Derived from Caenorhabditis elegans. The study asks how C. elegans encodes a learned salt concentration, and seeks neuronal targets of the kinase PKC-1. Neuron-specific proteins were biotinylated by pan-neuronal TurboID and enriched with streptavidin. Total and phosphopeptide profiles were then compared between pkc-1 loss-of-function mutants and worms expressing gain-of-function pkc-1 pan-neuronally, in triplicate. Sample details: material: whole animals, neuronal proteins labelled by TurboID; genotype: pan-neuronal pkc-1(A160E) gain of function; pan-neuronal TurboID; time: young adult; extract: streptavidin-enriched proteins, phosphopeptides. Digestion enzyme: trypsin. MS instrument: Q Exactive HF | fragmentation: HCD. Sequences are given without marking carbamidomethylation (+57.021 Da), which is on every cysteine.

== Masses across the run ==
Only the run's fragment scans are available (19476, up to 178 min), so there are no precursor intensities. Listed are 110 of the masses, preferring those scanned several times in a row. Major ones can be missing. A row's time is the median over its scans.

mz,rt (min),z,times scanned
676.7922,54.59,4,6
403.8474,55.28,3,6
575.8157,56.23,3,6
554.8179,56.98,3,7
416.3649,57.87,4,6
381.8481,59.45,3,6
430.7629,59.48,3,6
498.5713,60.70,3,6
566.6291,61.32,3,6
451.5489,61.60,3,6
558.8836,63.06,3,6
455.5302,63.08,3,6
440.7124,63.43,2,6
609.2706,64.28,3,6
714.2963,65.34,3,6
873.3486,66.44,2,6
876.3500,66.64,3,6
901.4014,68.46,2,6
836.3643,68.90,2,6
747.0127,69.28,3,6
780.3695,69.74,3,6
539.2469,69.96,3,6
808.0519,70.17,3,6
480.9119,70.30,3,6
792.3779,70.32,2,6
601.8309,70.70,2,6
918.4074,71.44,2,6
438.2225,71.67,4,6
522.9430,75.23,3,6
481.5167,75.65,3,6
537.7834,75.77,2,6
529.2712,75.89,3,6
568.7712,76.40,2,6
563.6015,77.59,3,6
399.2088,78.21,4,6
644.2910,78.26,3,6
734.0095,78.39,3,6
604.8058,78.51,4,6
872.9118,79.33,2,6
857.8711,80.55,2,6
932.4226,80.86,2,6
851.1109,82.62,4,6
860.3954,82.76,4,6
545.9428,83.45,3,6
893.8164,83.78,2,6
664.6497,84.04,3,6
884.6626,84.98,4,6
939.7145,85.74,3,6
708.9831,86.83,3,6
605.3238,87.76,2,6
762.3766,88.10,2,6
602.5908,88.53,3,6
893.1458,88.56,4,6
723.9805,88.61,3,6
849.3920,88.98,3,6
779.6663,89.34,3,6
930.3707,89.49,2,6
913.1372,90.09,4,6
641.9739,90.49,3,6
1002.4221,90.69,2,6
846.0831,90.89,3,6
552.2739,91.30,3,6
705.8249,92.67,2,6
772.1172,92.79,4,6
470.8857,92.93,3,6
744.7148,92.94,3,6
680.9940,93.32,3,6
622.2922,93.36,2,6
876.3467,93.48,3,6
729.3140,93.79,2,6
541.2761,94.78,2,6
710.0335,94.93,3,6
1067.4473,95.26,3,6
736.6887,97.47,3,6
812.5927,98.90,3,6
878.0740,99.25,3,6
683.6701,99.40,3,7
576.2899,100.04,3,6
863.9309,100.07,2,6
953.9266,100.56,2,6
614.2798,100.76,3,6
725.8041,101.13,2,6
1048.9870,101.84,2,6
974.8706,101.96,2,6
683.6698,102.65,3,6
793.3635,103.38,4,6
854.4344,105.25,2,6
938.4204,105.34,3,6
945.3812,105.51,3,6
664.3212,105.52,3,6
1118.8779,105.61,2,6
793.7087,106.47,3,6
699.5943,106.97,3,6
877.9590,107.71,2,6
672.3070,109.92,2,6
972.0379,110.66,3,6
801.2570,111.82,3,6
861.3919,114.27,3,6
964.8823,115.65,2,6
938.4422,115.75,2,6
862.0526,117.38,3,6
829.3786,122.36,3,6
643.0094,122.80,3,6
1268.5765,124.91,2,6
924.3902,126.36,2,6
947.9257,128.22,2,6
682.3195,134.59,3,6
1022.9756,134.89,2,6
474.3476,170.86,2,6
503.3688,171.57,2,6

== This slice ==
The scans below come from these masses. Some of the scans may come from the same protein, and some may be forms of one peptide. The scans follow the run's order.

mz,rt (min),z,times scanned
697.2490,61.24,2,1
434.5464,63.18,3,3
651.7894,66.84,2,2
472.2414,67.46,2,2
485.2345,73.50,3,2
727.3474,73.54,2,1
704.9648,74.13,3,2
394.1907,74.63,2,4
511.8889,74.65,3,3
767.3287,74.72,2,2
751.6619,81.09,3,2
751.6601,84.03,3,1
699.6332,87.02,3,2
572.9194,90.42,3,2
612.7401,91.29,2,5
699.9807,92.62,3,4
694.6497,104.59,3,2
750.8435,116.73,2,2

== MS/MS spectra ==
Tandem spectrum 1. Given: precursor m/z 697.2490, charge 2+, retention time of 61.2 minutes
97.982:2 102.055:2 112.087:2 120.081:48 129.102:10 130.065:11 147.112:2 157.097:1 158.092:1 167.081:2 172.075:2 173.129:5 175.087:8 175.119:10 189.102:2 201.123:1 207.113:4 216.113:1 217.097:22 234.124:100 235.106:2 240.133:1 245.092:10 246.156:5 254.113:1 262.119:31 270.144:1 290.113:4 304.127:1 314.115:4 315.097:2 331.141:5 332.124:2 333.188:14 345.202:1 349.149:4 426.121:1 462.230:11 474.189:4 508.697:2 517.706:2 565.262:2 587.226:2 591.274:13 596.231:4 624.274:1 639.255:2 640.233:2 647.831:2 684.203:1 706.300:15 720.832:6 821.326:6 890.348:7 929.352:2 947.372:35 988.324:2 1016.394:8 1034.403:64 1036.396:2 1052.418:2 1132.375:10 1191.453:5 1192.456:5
Best match: NFSGS(+79.97)DDEESAR (0.99)
Peak identities: imm(E) at 102.055, imm(R-NH3) at 112.087, imm(F) at 120.081, y_1-NH3 at 158.092, y_1 at 175.119, internal FS-CO at 207.113, internal FS-H2O at 217.097, a_2 at 234.124, internal FS at 235.106, b_2-NH3 at 245.092, y_2 at 246.156, b_2 at 262.119, b_3-H2O at 331.141, b_3-NH3 at 332.124, y_3 at 333.188, b_3 at 349.149, y_4 at 462.230, y_9-H3PO4²⁺ at 474.189, y_10-H3PO4²⁺ at 517.706, y_5 at 591.274, y_11²⁺ at 640.233, y_6 at 706.300, y_7 at 821.326, y_8-H3PO4 at 890.348, y_9-H3PO4 at 947.372, y_8 at 988.324, y_10-H3PO4 at 1034.403, y_10 at 1132.375

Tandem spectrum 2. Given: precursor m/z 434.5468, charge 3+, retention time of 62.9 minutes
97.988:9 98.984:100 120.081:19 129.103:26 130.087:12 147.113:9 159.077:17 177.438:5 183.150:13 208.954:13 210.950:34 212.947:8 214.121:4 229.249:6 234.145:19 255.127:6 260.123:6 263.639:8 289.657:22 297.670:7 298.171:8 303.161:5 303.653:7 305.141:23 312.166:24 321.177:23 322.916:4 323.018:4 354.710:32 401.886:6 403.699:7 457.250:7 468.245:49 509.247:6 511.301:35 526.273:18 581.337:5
Best match: KRDGS(+79.97)PIFSSK (0.99)
Peak identities: imm(F) at 120.081, y_1-H2O at 129.103, y_1-NH3 at 130.087, y_1 at 147.113, y_2 at 234.145, b_5-H3PO4²⁺ at 263.639, b_6-H3PO4²⁺ at 312.166, y_3 at 321.177, parent-H3PO4³⁺ at 401.886, b_4 at 457.250, y_4 at 468.245, b_5-H3PO4 at 526.273

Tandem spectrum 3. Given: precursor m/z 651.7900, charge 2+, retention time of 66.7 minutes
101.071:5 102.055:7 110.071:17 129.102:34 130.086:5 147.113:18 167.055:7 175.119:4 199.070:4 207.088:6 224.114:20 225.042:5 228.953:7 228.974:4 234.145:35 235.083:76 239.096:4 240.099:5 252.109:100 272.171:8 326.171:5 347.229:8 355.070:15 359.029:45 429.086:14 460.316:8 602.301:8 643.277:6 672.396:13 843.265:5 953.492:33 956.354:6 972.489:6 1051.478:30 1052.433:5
Best match: NHPDS(+79.97)PDLISK (0.99)
Peak identities: imm(H) at 110.071, y_1-H2O at 129.102, y_1-NH3 at 130.086, y_1 at 147.113, a_2 at 224.114, y_2 at 234.145, b_2-NH3 at 235.083, b_2 at 252.109, internal PDL at 326.171, y_3 at 347.229, y_4 at 460.316, parent-NH3²⁺ at 643.277, y_6 at 672.396, b_7 at 843.265, y_9-H3PO4 at 953.492, b_8 at 956.354, y_9 at 1051.478

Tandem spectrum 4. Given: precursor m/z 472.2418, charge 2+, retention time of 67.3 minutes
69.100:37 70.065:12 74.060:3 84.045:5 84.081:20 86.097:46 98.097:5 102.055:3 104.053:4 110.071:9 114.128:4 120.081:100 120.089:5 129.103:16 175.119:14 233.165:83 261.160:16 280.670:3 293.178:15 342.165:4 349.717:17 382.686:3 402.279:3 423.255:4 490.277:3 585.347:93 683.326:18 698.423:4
Best match: FLGGS(+79.97)VKR (0.70); none of these (0.30)
Peak identities: imm(K-NH3) at 84.081, imm(L/I) at 86.097, imm(F) at 120.081, y_1 at 175.119, a_2 at 233.165, b_2 at 261.160, y_6-H3PO4²⁺ at 293.178, y_6²⁺ at 342.165, y_7-H3PO4²⁺ at 349.717, y_3 at 402.279, parent-H3PO4²⁺ at 423.255, y_6-H3PO4 at 585.347, y_6 at 683.326, y_7-H3PO4 at 698.423

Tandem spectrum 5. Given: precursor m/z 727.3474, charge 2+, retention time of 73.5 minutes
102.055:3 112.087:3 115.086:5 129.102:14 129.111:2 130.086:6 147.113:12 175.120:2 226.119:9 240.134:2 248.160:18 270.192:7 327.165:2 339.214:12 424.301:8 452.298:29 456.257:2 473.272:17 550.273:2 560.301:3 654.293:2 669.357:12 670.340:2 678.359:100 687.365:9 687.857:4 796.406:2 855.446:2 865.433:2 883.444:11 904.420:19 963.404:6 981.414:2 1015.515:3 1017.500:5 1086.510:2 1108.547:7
Best match: RIS(+79.97)IPSCSPQTK (0.99)
Peak identities: imm(R-NH3) at 112.087, y_1-H2O at 129.102, y_1-NH3 at 130.086, y_1 at 147.113, internal PQ at 226.119, y_2 at 248.160, b_2 at 270.192, internal PQT at 327.165, b_3-H3PO4 at 339.214, b_4-H3PO4 at 452.298, y_4 at 473.272, b_4 at 550.273, y_5 at 560.301, b_11²⁺ at 654.293, parent-H3PO4²⁺ at 678.359, b_7-H3PO4 at 796.406, b_8-H3PO4 at 883.444, y_8 at 904.420, b_8-H2O at 963.404, b_8 at 981.414, y_9 at 1017.500, b_10-H3PO4 at 1108.547

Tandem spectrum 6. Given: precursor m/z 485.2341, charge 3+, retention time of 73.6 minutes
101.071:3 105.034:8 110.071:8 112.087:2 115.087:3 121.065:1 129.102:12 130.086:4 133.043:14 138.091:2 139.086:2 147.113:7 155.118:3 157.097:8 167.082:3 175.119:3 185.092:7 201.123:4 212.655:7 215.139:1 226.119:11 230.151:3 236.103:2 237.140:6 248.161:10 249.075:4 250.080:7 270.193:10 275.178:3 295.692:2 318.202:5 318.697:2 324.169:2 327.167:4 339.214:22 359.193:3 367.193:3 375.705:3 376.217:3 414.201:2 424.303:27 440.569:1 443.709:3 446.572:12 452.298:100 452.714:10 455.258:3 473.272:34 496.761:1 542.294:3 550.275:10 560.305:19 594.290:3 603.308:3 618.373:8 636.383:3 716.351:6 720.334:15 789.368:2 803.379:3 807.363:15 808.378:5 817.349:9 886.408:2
The same neutral mass as scan 5, in a different charge state and at about the same time. Shared peaks include that scan's b_2, b_4, y_1, y_2, y_4 and y_5.
Best match: RIS(+79.97)IPSCSPQTK (0.99)
Peak identities: imm(Q) at 101.071, imm(R-NH3) at 112.087, y_1-H2O at 129.102, y_1-NH3 at 130.086, imm(C(cam)) at 133.043, y_1 at 147.113, internal PS-CO at 157.097, internal PS-H2O at 167.082, internal PS at 185.092, internal PQ at 226.119, y_2-H2O at 230.151, y_4²⁺ at 237.140, y_2 at 248.161, b_2 at 270.193, b_5-H3PO4²⁺ at 275.178, b_6-H3PO4²⁺ at 318.697, b_5²⁺ at 324.169, internal PQT at 327.167, b_3-H3PO4 at 339.214, y_3-NH3 at 359.193, y_3 at 376.217, internal SPQT at 414.201, y_8-H2O²⁺ at 443.709, b_4-H3PO4 at 452.298, y_8²⁺ at 452.714, y_4-H2O at 455.258, y_4 at 473.272, y_5-H2O at 542.294, b_4 at 550.275, y_5 at 560.305, b_6-H3PO4 at 636.383, b_6-H2O at 716.351, y_6 at 720.334, y_7 at 807.363, y_8-H2O at 886.408

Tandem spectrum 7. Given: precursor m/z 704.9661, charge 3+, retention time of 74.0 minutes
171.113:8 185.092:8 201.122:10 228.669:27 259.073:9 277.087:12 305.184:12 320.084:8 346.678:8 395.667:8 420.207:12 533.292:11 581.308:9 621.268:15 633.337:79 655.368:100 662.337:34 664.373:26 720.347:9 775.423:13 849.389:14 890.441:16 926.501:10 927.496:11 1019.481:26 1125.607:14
Best match: RHES(+79.97)EVEM(+15.99)EDIEIDGTK (0.99)
Peak identities: y_3 at 305.184, y_4 at 420.207, y_5 at 533.292, b_5-H3PO4 at 621.268, y_6 at 662.337, b_6-H3PO4 at 720.347, y_7 at 775.423, b_7-H3PO4 at 849.389, y_8 at 890.441, y_9 at 1019.481

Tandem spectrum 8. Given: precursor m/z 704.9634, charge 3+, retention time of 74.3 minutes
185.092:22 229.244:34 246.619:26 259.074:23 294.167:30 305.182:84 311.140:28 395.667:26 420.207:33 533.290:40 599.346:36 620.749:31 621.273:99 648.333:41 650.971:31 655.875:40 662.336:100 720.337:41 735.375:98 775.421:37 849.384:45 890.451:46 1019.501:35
Same precursor as scan 7 and at about the same time. Recurring here: scan 7's y_3, y_4, y_5, y_6, y_7, y_8 and y_9.
Best match: RHES(+79.97)EVEM(+15.99)EDIEIDGTK (0.99)
Peak identities: b_4-H3PO4²⁺ at 246.619, b_2 at 294.167, y_3 at 305.182, b_5-H3PO4²⁺ at 311.140, y_4 at 420.207, y_5 at 533.290, b_10-H3PO4²⁺ at 620.749, b_5-H3PO4 at 621.273, y_6 at 662.336, b_6-H3PO4 at 720.337, y_7 at 775.421, b_7-H3PO4 at 849.384, y_8 at 890.451, y_9 at 1019.501

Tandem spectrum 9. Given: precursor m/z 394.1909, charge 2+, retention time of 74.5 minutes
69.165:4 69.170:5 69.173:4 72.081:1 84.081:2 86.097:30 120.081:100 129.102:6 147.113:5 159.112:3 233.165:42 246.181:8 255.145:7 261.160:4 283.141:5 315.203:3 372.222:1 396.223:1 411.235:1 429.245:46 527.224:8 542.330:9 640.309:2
Best match: FLGGS(+79.97)VK (0.98)
Peak identities: imm(V) at 72.081, imm(K-NH3) at 84.081, imm(L/I) at 86.097, imm(F) at 120.081, y_1-H2O at 129.102, y_1 at 147.113, a_2 at 233.165, y_2 at 246.181, b_2 at 261.160, y_3-H3PO4 at 315.203, y_4-H3PO4 at 372.222, y_5-H3PO4 at 429.245, y_5 at 527.224, y_6-H3PO4 at 542.330, y_6 at 640.309

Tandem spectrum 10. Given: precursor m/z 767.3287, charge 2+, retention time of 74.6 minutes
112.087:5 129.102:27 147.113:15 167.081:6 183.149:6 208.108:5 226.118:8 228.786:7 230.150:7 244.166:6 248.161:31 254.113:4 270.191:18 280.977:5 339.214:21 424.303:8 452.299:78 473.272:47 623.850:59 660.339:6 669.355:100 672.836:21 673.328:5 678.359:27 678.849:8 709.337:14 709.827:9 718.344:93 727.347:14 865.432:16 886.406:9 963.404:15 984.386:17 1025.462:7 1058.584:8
Compared with scan 6, the neutral mass is about 79.96 Da heavier. The peaks in common include that scan's b_2, y_1, y_2 and y_4.
Best match: RIS(+79.97)IPSCS(+79.97)PQTK (0.90); RIS(+79.97)IPS(+79.97)CSPQTK (0.05)
The peaks do not settle the modification site.
Peak identities, assuming the first: imm(R-NH3) at 112.087, y_1-H2O at 129.102, y_1 at 147.113, internal PQ at 226.118, y_2-H2O at 230.150, y_2 at 248.161, b_2 at 270.191, b_3-H3PO4 at 339.214, b_4-H3PO4 at 452.299, y_4 at 473.272, parent-H3PO4²⁺ at 718.344, y_8-H3PO4 at 886.406, b_8-H3PO4 at 963.404, y_8 at 984.386

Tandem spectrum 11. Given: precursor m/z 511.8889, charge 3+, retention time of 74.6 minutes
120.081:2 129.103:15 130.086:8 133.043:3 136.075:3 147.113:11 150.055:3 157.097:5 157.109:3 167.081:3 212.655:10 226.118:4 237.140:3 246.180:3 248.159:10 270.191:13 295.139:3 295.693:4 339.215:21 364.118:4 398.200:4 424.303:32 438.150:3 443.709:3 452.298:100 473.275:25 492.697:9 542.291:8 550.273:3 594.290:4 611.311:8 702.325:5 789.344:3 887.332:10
The same neutral mass as scan 10, in a different charge state and at about the same time. Shared peaks include scan 10's b_2, y_1, y_2 and y_4.
Best match: RIS(+79.97)IPSCS(+79.97)PQTK (0.95)
Peak identities: y_1-H2O at 129.103, y_1-NH3 at 130.086, imm(C(cam)) at 133.043, y_1 at 147.113, internal PQ at 226.118, y_4²⁺ at 237.140, y_2 at 248.159, b_2 at 270.191, b_3-H3PO4 at 339.215, y_8-H3PO4²⁺ at 443.709, b_4-H3PO4 at 452.298, y_4 at 473.275, y_8²⁺ at 492.697, y_5-H3PO4 at 542.291, b_4 at 550.273, y_6-H3PO4 at 702.325, y_7-H3PO4 at 789.344, y_7 at 887.332

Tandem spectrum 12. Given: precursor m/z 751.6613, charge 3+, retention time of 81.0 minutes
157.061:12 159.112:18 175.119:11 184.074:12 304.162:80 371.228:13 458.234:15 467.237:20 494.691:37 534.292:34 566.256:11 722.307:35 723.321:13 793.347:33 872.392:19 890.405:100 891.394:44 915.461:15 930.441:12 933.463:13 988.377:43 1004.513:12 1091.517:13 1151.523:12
Best match: KLEYPTNSASSSPASS(+79.97)FDER (0.70); KLEYPTNSASSSPAS(+79.97)SFDER (0.30)
The peaks do not settle the modification site.
Peak identities, assuming the first: y_1 at 175.119, y_2 at 304.162, b_3 at 371.228, b_8-H2O²⁺ at 458.234, b_8²⁺ at 467.237, y_8²⁺ at 494.691, b_4 at 534.292, y_4 at 566.256, y_6-H3PO4 at 722.307, y_7-H3PO4 at 793.347, y_8-H3PO4 at 890.405, b_8-H2O at 915.461, b_8 at 933.463, y_8 at 988.377, b_9 at 1004.513

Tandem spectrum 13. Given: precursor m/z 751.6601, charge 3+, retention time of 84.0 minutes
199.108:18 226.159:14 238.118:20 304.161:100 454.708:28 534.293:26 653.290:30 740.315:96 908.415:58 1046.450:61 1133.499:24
Best match: KLEYPTNSASSS(+79.97)PASSFDER (0.40); KLEYPTNSAS(+79.97)SSPASSFDER (0.15); KLEYPTNS(+79.97)ASSSPASSFDER (0.15); KLEYPTNSASS(+79.97)SPASSFDER (0.10); none of these (0.20)
The peaks do not settle the modification site.
Peak identities, assuming the first: internal PT at 199.108, y_2 at 304.161, y_8²⁺ at 454.708, b_4 at 534.293, y_5 at 653.290, y_6 at 740.315, y_8 at 908.415

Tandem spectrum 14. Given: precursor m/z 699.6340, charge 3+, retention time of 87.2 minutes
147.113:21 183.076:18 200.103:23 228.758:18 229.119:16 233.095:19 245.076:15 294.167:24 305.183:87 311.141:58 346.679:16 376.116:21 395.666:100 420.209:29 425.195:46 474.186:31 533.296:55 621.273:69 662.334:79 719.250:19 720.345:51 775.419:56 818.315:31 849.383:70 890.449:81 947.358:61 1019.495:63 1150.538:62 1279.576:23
Compared with scan 8, the neutral mass is about 15.99 Da lighter. Shared peaks include scan 8's b_2, y_3, y_4, y_5, y_6, y_7, y_8 and y_9.
Best match: RHES(+79.97)EVEMEDIEIDGTK (0.99)
Peak identities: y_1 at 147.113, internal EV at 229.119, internal ED at 245.076, b_2 at 294.167, y_3 at 305.183, b_5-H3PO4²⁺ at 311.141, internal MED at 376.116, y_4 at 420.209, b_7-H3PO4²⁺ at 425.195, b_7²⁺ at 474.186, y_5 at 533.296, b_5-H3PO4 at 621.273, y_6 at 662.334, b_5 at 719.250, b_6-H3PO4 at 720.345, y_7 at 775.419, b_6 at 818.315, b_7-H3PO4 at 849.383, y_8 at 890.449, b_7 at 947.358, y_9 at 1019.495, y_10 at 1150.538, y_11 at 1279.576

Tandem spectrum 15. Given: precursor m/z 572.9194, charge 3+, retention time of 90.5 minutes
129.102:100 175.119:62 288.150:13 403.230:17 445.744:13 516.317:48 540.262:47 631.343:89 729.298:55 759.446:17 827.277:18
Best match: RMS(+79.97)QEDMKDILDR (0.99)
Peak identities: y_1 at 175.119, b_2 at 288.150, y_3 at 403.230, y_7²⁺ at 445.744, y_4 at 516.317, parent-H3PO4³⁺ at 540.262, y_5 at 631.343, b_6-H3PO4 at 729.298, y_6 at 759.446, b_6 at 827.277

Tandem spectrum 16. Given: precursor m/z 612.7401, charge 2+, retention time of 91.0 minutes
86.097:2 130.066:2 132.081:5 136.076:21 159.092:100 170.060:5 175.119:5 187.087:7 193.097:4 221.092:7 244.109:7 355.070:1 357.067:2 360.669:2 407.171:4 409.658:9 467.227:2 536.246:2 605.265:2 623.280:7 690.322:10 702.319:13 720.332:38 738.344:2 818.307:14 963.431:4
Best match: YGWPSS(+79.97)YER (0.70); YGWPS(+79.97)SYER (0.25)
The peaks do not settle the modification site.
Peak identities, assuming the first: imm(Y) at 136.076, imm(W) at 159.092, y_1 at 175.119, a_2 at 193.097, b_2 at 221.092, internal GW at 244.109, y_6-H3PO4²⁺ at 360.669, b_3 at 407.171, y_6²⁺ at 409.658, y_3 at 467.227, y_4-H3PO4 at 536.246, y_5-H3PO4 at 623.280, y_6-H3PO4 at 720.332, y_6 at 818.307, y_8-H3PO4 at 963.431

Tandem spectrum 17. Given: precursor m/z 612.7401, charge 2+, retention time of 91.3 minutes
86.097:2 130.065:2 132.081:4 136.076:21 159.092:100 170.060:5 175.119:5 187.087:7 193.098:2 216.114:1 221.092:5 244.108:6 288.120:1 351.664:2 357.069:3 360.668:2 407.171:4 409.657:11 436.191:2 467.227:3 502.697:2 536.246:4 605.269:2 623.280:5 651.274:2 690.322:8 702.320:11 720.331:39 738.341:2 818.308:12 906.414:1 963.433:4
Best match: YGWPSS(+79.97)YER (0.65); YGWPS(+79.97)SYER (0.35)
The peaks do not settle the modification site.
Peak identities, assuming the first: imm(Y) at 136.076, imm(W) at 159.092, y_1 at 175.119, a_2 at 193.098, internal GW-CO at 216.114, b_2 at 221.092, internal GW at 244.108, y_6-H3PO4²⁺ at 360.668, b_3 at 407.171, y_6²⁺ at 409.657, y_3 at 467.227, y_7²⁺ at 502.697, y_4-H3PO4 at 536.246, y_5-H3PO4 at 623.280, y_6-H3PO4 at 720.331, y_6 at 818.308, y_7-H3PO4 at 906.414, y_8-H3PO4 at 963.433

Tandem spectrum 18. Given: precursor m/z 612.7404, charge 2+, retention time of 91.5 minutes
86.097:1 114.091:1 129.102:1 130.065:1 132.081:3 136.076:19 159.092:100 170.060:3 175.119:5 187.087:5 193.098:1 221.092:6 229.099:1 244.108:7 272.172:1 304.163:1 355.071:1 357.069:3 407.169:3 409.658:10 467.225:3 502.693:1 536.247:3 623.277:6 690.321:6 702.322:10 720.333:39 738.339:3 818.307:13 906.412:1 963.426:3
Best match: YGWPSS(+79.97)YER (0.75); YGWPS(+79.97)SYER (0.20)
The peaks do not settle the modification site.
Peak identities, assuming the first: imm(Y) at 136.076, imm(W) at 159.092, y_1 at 175.119, a_2 at 193.098, b_2 at 221.092, internal GW at 244.108, y_2 at 304.163, b_3 at 407.169, y_6²⁺ at 409.658, y_3 at 467.225, y_7²⁺ at 502.693, y_4-H3PO4 at 536.247, y_5-H3PO4 at 623.277, y_6-H3PO4 at 720.333, y_6 at 818.307, y_7-H3PO4 at 906.412, y_8-H3PO4 at 963.426

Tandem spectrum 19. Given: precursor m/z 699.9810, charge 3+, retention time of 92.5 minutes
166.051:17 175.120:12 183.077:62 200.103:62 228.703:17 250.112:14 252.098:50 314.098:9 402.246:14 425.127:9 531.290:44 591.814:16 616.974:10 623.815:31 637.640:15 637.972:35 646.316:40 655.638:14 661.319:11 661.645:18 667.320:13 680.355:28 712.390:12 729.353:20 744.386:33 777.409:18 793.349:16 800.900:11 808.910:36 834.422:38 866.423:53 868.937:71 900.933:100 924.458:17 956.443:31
Best match: AQS(+79.97)DEQLRSPLM(+15.99)DELNR (0.99)
Peak identities: y_1 at 175.120, b_2-NH3 at 183.077, b_2 at 200.103, y_3 at 402.246, y_4 at 531.290, y_10-CH4SO²⁺ at 591.814, y_10²⁺ at 623.815, y_5 at 646.316, parent-H3PO4³⁺ at 667.320, y_11²⁺ at 680.355, y_12-CH4SO²⁺ at 712.390, y_6-CH4SO at 729.353, y_12²⁺ at 744.386, y_6 at 793.349, y_13²⁺ at 808.910, y_14-CH4SO²⁺ at 834.422, y_14²⁺ at 866.423, y_15-H3PO4²⁺ at 900.933

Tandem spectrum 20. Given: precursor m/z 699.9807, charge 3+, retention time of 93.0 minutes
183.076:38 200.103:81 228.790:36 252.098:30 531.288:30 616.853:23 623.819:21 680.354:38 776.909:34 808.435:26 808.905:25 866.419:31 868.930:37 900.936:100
The same precursor as scan 19. Shared peaks include scan 19's b_2, y_4, y_10²⁺, y_11²⁺, y_13²⁺ and y_14²⁺.
Best match: AQS(+79.97)DEQLRSPLM(+15.99)DELNR (0.90)
Peak identities: b_2-NH3 at 183.076, b_2 at 200.103, y_4 at 531.288, y_10²⁺ at 623.819, y_11²⁺ at 680.354, y_13-CH4SO²⁺ at 776.909, y_13²⁺ at 808.905, y_14²⁺ at 866.419, y_15-H3PO4²⁺ at 900.936

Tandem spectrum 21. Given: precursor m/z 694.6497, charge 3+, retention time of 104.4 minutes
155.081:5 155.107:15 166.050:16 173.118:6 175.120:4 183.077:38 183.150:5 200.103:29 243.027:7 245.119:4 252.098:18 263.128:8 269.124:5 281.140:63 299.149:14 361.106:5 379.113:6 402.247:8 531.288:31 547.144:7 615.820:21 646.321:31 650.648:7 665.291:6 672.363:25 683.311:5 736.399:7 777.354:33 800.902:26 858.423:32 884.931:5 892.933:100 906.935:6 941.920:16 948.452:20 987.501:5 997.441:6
Compared with scan 20, the neutral mass is about 15.99 Da lighter. Recurring here: that scan's b_2 and y_4. Moved by the same mass, divided by the ion's charge: that scan's y_10²⁺ to 615.820, y_11²⁺ to 672.363, y_13²⁺ to 800.902, y_14²⁺ to 858.423.
Best match: AQS(+79.97)DEQLRSPLMDELNR (0.99)
Peak identities: y_1 at 175.120, b_2-NH3 at 183.077, b_2 at 200.103, b_3-H3PO4 at 269.124, y_3 at 402.247, y_4 at 531.288, y_10²⁺ at 615.820, y_5 at 646.321, y_11²⁺ at 672.363, y_12²⁺ at 736.399, y_6 at 777.354, y_13²⁺ at 800.902, y_14²⁺ at 858.423, y_15-H3PO4²⁺ at 892.933, y_15²⁺ at 941.920, y_8 at 987.501, y_16-NH3²⁺ at 997.441

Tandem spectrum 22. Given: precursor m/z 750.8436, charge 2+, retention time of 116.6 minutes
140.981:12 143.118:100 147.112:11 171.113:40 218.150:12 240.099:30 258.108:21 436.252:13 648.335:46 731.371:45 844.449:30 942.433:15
Best match: GIEQMLT(+79.97)PDAFAK (0.99)
Peak identities: a_2 at 143.118, y_1 at 147.112, b_2 at 171.113, y_2 at 218.150, internal EQ-H2O at 240.099, internal EQ at 258.108, y_4 at 436.252, y_6 at 648.335, y_7-H3PO4 at 731.371, y_8-H3PO4 at 844.449, y_8 at 942.433

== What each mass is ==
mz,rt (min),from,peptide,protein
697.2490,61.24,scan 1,NFSGS(+79.97)DDEESAR,pbrm-1
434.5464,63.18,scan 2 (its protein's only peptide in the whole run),KRDGS(+79.97)PIFSSK,sap-140 (rests on one peptide)
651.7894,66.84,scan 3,NHPDS(+79.97)PDLISK,talp-3
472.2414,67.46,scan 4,FLGGS(+79.97)VKR (uncertain),"sipa-1, if the peptide is right"
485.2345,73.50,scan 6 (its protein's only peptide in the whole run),RIS(+79.97)IPSCSPQTK,gpr-158 (rests on one peptide)
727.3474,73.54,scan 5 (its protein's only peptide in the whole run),RIS(+79.97)IPSCSPQTK,gpr-158 (rests on one peptide)
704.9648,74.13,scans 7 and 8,RHES(+79.97)EVEM(+15.99)EDIEIDGTK,pbrm-1
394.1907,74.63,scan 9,FLGGS(+79.97)VK,sipa-1
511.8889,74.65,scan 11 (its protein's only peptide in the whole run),RIS(+79.97)IPSCS(+79.97)PQTK,gpr-158 (rests on one peptide)
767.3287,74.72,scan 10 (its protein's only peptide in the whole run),RIS(+79.97)IPSCS(+79.97)PQTK (site uncertain),gpr-158 (rests on one peptide)
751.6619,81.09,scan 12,KLEYPTNSASSSPASS(+79.97)FDER (site uncertain),sipa-1
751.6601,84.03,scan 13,KLEYPTNSASSS(+79.97)PASSFDER (only a guess),"sipa-1, if the peptide is right"
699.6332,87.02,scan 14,RHES(+79.97)EVEMEDIEIDGTK,pbrm-1
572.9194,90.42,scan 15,RMS(+79.97)QEDMKDILDR,talp-3
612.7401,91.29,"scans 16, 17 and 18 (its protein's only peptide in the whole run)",YGWPSS(+79.97)YER (site uncertain),spig-20 (rests on one peptide)
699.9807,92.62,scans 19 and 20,AQS(+79.97)DEQLRSPLM(+15.99)DELNR,sipa-1
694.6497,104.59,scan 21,AQS(+79.97)DEQLRSPLMDELNR,sipa-1
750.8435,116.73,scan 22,GIEQMLT(+79.97)PDAFAK,sipa-1

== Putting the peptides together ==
- Scans 1, 7, 8 and 14: 2 peptides of Bromo domain-containing protein (pbrm-1, G5EEY5). These scans cover residues 679-690 and 979-995 of its 1883 residues.
- Scans 3 and 15: 2 peptides of TALPid3 (TALPID3) functional homolog (talp-3, Q9U205). These scans cover residues 482-492 and 779-791 of its 795 residues.
- Scans 9, 12, 19, 20, 21 and 22: 4 peptides of Rap-GAP domain-containing protein (sipa-1, H2L2C2). These scans cover residues 600-606, 816-828, 842-861 and 911-927 of its 997 residues. Scans 4 and 13 may belong here too.